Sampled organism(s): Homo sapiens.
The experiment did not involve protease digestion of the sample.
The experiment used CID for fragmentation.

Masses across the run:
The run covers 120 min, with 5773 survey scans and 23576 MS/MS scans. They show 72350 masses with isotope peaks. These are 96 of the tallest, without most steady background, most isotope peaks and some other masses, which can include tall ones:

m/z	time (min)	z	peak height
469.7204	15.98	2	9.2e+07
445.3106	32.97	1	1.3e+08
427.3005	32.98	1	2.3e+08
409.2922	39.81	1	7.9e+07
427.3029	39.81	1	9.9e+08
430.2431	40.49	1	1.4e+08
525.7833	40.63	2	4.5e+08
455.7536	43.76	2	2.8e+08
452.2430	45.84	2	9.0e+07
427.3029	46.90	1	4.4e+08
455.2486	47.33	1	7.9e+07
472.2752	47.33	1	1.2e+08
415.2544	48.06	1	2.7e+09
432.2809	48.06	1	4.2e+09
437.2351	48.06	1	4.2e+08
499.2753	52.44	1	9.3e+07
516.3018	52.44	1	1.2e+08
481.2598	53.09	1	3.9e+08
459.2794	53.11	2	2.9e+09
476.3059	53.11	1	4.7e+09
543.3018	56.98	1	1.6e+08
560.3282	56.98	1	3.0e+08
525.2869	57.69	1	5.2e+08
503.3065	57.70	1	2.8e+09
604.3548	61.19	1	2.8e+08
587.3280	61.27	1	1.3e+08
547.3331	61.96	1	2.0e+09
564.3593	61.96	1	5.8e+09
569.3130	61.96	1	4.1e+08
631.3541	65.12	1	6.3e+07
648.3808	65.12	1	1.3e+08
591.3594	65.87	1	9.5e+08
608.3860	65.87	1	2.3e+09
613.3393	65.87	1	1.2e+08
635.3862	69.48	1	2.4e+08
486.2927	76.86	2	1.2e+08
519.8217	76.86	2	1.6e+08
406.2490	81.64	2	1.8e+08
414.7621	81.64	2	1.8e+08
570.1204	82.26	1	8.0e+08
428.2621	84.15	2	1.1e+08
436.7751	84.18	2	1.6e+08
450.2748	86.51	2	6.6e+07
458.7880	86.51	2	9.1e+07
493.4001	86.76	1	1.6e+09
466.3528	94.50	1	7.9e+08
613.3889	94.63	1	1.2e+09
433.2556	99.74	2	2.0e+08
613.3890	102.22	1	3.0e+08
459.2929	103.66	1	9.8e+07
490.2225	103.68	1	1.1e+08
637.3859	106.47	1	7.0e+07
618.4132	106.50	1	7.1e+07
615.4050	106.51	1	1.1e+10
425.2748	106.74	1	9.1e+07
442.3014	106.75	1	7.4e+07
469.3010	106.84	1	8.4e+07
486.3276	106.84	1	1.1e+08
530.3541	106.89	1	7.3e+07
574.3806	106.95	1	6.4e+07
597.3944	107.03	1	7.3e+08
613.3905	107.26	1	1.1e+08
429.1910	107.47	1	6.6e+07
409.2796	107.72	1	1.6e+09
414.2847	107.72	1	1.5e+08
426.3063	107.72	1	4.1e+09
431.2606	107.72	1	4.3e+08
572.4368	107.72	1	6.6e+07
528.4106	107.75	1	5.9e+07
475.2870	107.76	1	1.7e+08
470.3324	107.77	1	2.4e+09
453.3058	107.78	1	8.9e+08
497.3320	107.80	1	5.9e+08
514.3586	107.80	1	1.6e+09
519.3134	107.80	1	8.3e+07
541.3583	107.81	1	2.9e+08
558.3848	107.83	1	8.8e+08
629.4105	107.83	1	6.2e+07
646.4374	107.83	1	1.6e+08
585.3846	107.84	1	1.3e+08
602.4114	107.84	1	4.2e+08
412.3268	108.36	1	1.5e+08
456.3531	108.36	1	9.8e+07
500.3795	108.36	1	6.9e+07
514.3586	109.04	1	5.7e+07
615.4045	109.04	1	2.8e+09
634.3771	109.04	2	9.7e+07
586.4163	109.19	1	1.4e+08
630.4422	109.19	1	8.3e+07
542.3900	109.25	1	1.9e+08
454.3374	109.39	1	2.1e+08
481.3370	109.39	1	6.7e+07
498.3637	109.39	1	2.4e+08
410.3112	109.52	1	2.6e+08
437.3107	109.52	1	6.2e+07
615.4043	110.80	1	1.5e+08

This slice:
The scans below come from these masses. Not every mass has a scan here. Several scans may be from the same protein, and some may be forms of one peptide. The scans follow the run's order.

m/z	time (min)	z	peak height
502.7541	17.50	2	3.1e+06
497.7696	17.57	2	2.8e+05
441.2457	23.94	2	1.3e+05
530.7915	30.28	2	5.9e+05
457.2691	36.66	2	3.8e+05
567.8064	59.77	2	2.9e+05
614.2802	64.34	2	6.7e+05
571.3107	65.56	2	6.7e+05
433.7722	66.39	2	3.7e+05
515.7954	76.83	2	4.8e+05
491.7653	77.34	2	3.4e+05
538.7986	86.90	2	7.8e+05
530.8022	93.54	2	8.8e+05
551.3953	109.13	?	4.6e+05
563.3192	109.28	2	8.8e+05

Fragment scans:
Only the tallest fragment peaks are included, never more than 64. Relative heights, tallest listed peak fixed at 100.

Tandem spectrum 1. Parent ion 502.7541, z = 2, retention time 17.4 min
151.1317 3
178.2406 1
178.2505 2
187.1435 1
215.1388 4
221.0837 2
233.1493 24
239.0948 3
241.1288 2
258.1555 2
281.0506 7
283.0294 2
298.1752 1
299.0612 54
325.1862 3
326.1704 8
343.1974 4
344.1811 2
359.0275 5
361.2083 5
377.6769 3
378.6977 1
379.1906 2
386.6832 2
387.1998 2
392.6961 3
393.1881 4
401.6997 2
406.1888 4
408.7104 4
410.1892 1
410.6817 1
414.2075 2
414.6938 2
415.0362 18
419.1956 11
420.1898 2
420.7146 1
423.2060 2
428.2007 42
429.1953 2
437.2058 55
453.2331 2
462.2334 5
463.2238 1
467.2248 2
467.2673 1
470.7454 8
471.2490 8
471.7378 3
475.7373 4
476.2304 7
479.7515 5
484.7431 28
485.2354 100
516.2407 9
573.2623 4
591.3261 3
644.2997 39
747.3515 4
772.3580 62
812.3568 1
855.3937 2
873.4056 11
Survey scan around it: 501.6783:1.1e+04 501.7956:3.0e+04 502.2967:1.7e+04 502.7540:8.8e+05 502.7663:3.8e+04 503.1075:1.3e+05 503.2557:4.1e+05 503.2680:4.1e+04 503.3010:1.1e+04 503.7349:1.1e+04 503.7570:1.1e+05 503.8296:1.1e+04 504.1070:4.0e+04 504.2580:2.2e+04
Rank 1: TREEGAQTL
Assignment confidence: 99%
Peak labels: 233.1493 y2; 361.2083 y3; 747.3515 y7; 258.1555 b2; 387.1998 b3; 516.2407 b4; 573.2623 b5; 644.2997 b6; 772.3580 b7; 386.6832 b7^2; 873.4056 b8; 437.2058 b8^2; 215.1388 y2-H2O; 343.1974 y3-H2O; 344.1811 y3-NH3; 241.1288 b2-NH3; 377.6769 b7-H2O^2; 855.3937 b8-H2O; 428.2007 b8-H2O^2

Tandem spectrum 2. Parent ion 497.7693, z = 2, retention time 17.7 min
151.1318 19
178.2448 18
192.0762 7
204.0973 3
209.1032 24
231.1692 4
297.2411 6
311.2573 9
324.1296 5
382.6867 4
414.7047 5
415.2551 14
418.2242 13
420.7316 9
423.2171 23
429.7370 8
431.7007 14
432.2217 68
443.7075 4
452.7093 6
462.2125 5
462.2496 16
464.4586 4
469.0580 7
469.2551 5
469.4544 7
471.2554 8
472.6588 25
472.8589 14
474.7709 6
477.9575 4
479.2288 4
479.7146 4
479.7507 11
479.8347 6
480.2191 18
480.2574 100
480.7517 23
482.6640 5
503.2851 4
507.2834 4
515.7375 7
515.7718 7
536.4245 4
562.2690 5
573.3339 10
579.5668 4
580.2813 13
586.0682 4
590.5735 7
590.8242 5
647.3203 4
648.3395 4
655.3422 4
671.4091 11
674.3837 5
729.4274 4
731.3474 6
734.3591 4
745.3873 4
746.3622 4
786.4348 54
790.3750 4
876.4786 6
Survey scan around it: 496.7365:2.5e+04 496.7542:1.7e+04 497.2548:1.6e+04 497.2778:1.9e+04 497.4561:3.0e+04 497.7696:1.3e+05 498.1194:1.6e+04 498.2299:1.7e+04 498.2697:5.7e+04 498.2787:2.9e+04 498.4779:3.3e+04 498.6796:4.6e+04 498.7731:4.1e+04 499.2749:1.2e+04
Rank 1: AHDKQPSVL
Assignment confidence: 99%
Peak labels: 231.1692 y2; 415.2551 y4; 671.4091 y6; 786.4348 y7; 462.2496 y8^2; 209.1032 b2; 324.1296 b3; 580.2813 b5; 382.6867 b7^2; 432.2217 b8^2; 562.2690 b5-H2O; 746.3622 b7-H2O; 423.2171 b8-H2O^2

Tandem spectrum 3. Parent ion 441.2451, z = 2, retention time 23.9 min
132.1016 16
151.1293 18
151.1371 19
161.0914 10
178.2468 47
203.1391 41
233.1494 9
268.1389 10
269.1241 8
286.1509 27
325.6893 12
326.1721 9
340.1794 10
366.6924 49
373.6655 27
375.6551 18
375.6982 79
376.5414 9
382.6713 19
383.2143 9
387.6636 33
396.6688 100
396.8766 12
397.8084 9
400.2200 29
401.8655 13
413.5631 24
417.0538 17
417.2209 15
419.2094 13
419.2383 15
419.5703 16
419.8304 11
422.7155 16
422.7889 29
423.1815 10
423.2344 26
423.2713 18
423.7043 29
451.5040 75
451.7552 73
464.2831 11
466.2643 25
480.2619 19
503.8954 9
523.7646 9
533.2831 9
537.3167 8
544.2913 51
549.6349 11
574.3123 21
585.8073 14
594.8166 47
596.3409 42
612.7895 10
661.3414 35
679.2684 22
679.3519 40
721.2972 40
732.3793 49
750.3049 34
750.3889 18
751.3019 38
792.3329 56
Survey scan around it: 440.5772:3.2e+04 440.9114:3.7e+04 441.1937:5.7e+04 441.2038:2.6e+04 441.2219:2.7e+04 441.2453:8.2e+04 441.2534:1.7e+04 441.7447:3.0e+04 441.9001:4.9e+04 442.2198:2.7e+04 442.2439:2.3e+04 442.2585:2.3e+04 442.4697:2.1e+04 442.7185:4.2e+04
Rank 1: ERPPAQAL
Assignment confidence: 95%
Peak labels: 132.1016 y1; 203.1391 y2; 596.3409 y6; 286.1509 b2; 679.3519 b6; 340.1794 b6^2; 750.3889 b7; 375.6982 b7^2; 268.1389 b2-H2O; 269.1241 b2-NH3; 533.2831 b5-H2O; 661.3414 b6-H2O; 732.3793 b7-H2O; 366.6924 b7-H2O^2

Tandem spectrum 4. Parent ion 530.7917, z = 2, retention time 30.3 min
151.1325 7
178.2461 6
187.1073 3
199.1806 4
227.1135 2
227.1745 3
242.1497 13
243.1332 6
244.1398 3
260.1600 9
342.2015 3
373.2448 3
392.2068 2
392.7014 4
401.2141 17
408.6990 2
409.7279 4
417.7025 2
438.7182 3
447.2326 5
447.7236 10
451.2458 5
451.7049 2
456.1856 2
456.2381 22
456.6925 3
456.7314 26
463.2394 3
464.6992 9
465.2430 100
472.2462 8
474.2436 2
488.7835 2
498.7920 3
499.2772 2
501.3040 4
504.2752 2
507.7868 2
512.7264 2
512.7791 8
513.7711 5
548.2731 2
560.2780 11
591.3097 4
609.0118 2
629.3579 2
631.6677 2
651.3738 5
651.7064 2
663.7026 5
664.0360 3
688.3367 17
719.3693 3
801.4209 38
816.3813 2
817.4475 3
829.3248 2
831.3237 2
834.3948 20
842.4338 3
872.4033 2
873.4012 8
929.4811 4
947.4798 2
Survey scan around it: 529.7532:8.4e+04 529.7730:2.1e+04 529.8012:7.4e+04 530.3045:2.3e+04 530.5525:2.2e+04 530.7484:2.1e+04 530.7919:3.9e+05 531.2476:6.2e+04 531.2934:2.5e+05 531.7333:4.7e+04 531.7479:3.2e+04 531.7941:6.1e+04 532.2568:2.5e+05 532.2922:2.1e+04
Rank 1: SRTSQQLQL
Assignment confidence: 99%
Peak labels: 260.1600 y2; 373.2448 y3; 501.3040 y4; 629.3579 y5; 817.4475 y7; 244.1398 b2; 560.2780 b5; 688.3367 b6; 801.4209 b7; 401.2141 b7^2; 929.4811 b8; 465.2430 b8^2; 242.1497 y2-H2O; 243.1332 y2-NH3; 227.1135 b2-NH3; 392.2068 b7-H2O^2; 392.7014 b7-NH3^2; 456.2381 b8-H2O^2; 456.7314 b8-NH3^2

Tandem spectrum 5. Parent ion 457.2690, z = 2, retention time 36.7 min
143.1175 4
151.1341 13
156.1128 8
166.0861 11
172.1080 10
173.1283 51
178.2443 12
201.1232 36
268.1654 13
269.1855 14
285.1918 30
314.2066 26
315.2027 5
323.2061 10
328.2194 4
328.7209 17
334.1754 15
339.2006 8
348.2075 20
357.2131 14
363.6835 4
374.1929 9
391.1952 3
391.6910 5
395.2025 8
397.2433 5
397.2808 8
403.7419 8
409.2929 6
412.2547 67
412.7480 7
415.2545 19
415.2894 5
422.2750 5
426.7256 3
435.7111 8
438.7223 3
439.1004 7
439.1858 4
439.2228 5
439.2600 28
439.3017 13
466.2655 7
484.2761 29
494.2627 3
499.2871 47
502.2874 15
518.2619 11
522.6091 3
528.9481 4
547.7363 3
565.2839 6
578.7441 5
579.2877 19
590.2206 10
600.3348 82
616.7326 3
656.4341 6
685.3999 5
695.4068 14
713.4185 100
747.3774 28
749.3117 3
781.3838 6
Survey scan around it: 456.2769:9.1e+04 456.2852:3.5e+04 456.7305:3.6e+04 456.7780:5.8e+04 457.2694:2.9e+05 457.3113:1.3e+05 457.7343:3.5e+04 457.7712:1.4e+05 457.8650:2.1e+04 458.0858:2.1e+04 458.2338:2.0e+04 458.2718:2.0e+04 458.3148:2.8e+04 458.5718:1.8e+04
Rank 1: SLLTSPPKA
Assignment confidence: 90%
Peak labels: 315.2027 y3; 412.2547 y4; 499.2871 y5; 600.3348 y6; 713.4185 y7; 357.2131 y7^2; 201.1232 b2; 314.2066 b3; 415.2545 b4; 502.2874 b5; 412.7480 b8^2; 695.4068 y7-H2O; 348.2075 y7-H2O^2; 397.2433 b4-H2O; 484.2761 b5-H2O; 403.7419 b8-H2O^2; 173.1283 a2; 323.2061 internal-PPK

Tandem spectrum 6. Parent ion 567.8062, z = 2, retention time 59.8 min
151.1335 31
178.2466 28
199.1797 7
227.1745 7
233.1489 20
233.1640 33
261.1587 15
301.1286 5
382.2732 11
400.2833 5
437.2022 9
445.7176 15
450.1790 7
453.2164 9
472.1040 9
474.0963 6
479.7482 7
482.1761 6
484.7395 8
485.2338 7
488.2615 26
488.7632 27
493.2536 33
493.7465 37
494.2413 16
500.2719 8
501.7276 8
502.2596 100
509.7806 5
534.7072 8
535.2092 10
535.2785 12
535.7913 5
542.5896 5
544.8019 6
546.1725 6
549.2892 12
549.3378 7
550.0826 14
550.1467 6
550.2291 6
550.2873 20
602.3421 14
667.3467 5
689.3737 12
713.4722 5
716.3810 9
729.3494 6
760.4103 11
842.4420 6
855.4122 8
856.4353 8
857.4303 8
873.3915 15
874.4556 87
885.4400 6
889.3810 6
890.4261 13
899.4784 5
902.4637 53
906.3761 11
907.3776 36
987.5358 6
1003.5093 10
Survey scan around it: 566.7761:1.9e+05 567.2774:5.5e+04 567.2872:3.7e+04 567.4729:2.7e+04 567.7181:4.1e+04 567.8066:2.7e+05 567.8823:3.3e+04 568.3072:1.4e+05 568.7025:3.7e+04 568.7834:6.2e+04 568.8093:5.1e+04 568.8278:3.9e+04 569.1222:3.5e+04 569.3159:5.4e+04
Rank 1: FINARNWTL
Assignment confidence: 99%
Peak labels: 233.1489 y2; 689.3737 y5; 760.4103 y6; 874.4556 y7; 987.5358 y8; 261.1587 b2; 602.3421 b5; 716.3810 b6; 902.4637 b7; 1003.5093 b8; 502.2596 b8^2; 856.4353 y7-H2O; 857.4303 y7-NH3; 885.4400 b7-NH3; 493.2536 b8-H2O^2; 493.7465 b8-NH3^2; 233.1640 a2; 301.1286 internal-NW

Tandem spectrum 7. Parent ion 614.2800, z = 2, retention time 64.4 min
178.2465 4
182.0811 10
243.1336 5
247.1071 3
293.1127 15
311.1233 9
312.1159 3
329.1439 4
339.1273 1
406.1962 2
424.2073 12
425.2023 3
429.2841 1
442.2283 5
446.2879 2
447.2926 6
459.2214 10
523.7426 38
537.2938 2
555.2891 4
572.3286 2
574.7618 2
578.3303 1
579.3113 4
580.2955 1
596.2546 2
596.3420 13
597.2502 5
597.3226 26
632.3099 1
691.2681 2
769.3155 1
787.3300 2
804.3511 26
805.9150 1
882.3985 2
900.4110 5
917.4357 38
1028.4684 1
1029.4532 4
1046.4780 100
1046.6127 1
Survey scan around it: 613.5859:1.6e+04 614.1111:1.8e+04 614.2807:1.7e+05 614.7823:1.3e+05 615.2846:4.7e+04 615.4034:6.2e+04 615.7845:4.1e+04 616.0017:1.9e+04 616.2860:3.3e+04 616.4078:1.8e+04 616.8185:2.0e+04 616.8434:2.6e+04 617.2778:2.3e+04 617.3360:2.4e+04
Rank 1: NPYSNDILEY
Assignment confidence: 90%
Peak labels: 182.0811 y1; 311.1233 y2; 424.2073 y3; 537.2938 y4; 691.2681 b6; 804.3511 b7; 917.4357 b8; 1046.4780 b9; 293.1127 y2-H2O; 406.1962 y3-H2O; 787.3300 b7-NH3; 900.4110 b8-NH3; 1028.4684 b9-H2O; 1029.4532 b9-NH3; 243.1336 internal-LE

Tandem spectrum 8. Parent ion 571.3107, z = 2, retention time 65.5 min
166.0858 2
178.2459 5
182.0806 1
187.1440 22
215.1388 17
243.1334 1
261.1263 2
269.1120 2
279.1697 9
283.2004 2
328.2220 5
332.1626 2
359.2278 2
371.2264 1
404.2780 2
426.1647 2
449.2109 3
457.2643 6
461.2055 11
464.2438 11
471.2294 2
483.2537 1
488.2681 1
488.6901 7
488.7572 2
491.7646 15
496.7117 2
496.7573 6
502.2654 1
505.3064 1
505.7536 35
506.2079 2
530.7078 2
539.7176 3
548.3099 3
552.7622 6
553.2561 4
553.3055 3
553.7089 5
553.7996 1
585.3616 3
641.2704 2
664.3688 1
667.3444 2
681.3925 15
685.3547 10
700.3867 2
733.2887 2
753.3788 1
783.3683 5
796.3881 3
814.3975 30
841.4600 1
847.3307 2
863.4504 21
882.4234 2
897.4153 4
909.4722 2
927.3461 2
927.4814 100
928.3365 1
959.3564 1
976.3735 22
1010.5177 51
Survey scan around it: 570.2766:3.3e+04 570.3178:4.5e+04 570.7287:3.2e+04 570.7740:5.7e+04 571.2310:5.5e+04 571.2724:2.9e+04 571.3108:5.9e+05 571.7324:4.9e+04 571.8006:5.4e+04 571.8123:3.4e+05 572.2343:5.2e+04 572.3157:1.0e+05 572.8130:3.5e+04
Rank 1: TLLEKDYFL
Assignment confidence: 99%
Peak labels: 279.1697 y2; 685.3547 y5; 814.3975 y6; 927.4814 y7; 464.2438 y7^2; 215.1388 b2; 328.2220 b3; 457.2643 b4; 585.3616 b5; 700.3867 b6; 863.4504 b7; 1010.5177 b8; 667.3444 y5-H2O; 796.3881 y6-H2O; 909.4722 y7-H2O; 496.7573 b8-H2O^2; 187.1440 a2; 243.1334 internal-LE; 371.2264 internal-LEK; 426.1647 internal-DYF

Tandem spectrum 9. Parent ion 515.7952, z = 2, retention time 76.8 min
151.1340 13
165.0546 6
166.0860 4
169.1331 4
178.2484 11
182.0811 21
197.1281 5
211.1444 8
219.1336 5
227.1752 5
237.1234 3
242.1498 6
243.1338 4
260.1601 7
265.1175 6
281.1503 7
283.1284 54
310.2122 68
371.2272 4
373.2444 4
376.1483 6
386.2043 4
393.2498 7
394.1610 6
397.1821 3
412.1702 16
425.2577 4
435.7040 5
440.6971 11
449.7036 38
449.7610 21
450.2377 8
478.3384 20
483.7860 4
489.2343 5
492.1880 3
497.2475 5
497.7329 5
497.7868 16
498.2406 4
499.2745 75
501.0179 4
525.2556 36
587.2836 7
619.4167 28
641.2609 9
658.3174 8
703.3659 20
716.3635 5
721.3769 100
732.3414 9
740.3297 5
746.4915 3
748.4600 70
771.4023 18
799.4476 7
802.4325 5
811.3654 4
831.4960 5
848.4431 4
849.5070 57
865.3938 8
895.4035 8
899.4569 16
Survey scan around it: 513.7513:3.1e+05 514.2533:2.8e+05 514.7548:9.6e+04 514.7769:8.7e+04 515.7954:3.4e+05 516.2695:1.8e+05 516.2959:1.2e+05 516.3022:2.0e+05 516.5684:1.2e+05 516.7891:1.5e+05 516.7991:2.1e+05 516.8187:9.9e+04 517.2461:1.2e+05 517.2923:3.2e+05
Rank 1: LPVPVLETY
Assignment confidence: 99%
Peak labels: 182.0811 y1; 283.1284 y2; 412.1702 y3; 525.2556 y4; 721.3769 y6; 211.1444 b2; 310.2122 b3; 619.4167 b6; 748.4600 b7; 849.5070 b8; 265.1175 y2-H2O; 394.1610 y3-H2O; 703.3659 y6-H2O; 802.4325 y7-H2O; 831.4960 b8-H2O; 169.1331 internal-PV-CO; 197.1281 internal-PV; 243.1338 internal-LE; 393.2498 internal-PVPV

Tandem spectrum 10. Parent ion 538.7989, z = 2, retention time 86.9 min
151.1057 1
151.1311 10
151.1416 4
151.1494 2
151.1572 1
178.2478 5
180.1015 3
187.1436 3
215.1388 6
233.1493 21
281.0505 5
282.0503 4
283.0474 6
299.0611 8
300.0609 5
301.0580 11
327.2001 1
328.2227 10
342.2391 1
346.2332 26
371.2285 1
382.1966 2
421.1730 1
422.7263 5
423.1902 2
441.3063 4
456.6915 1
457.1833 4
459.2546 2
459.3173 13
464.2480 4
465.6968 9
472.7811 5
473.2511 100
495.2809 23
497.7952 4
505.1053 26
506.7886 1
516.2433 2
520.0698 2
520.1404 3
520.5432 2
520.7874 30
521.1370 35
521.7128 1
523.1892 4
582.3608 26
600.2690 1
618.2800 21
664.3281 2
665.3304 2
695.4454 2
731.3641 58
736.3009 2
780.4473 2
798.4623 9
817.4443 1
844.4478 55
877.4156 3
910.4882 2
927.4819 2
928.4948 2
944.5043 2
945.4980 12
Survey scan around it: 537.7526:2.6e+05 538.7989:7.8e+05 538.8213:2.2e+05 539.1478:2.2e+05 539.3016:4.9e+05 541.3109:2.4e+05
Rank 1: IM(ox)EDIILTL
Assignment confidence: 99%
Peak labels: 233.1493 y2; 346.2332 y3; 459.3173 y4; 618.2800 b5; 731.3641 b6; 844.4478 b7; 945.4980 b8; 215.1388 y2-H2O; 328.2227 y3-H2O; 441.3063 y4-H2O; 798.4623 y7-H2O; 600.2690 b5-H2O; 780.4473 b7-CH4SO; 927.4819 b8-H2O

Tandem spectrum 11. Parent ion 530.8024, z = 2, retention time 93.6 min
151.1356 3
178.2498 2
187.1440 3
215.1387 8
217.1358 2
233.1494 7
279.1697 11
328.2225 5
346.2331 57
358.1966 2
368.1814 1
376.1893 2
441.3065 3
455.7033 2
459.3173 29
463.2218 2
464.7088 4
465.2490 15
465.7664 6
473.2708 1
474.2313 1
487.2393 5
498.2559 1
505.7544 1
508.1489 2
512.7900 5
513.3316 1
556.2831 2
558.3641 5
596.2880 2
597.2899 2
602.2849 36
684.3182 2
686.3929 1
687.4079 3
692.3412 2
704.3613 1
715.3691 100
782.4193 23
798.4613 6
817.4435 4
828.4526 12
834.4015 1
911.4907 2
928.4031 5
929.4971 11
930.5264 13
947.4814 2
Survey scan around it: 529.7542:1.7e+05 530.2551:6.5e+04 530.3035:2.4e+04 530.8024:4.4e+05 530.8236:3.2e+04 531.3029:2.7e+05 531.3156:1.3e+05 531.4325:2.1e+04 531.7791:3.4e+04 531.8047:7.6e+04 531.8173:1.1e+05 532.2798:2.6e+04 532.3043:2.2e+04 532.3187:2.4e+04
Relative to scan 10, the neutral mass is about 15.99 Da lighter. The peaks in common include that scan's y2, y3 and y4. Shifted by that mass: that scan's b5 to 602.2849, b6 to 715.3691, b7 to 828.4526, b8 to 929.4971.
Rank 1: IMEDIILTL
Assignment confidence: 99%
Peak labels: 233.1494 y2; 346.2331 y3; 459.3173 y4; 602.2849 b5; 715.3691 b6; 828.4526 b7; 929.4971 b8; 215.1387 y2-H2O; 328.2225 y3-H2O; 441.3065 y4-H2O; 798.4613 y7-H2O; 911.4907 b8-H2O; 217.1358 a2

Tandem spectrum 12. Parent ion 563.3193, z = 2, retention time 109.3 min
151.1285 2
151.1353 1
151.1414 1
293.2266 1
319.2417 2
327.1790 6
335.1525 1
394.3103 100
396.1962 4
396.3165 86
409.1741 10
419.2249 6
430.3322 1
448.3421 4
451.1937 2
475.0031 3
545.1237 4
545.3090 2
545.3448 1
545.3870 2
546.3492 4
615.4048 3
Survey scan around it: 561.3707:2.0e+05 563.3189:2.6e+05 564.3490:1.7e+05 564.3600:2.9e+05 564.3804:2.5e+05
Rank 1: unidentified

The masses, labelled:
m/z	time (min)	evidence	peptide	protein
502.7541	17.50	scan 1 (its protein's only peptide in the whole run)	TREEGAQTL	TRIM56 (rests on one peptide)
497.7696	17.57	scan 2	AHDKQPSVL	TOR1AIP1
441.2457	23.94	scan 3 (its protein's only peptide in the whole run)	ERPPAQAL	MAP4 (rests on one peptide)
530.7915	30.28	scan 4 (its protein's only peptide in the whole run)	SRTSQQLQL	STX5 (rests on one peptide)
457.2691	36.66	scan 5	SLLTSPPKA	TRIP12
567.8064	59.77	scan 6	FINARNWTL	PFAS
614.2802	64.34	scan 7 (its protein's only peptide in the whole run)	NPYSNDILEY	CEP41 (rests on one peptide)
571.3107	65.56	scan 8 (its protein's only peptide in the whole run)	TLLEKDYFL	PPP4R1 (rests on one peptide)
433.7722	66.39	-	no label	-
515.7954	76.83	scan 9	LPVPVLETY	WASF2
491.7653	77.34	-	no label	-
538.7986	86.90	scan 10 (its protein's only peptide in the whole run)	IM(ox)EDIILTL	DDX6 (rests on one peptide)
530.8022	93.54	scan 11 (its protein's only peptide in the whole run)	IMEDIILTL	DDX6 (rests on one peptide)
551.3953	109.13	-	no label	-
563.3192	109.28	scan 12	no label	-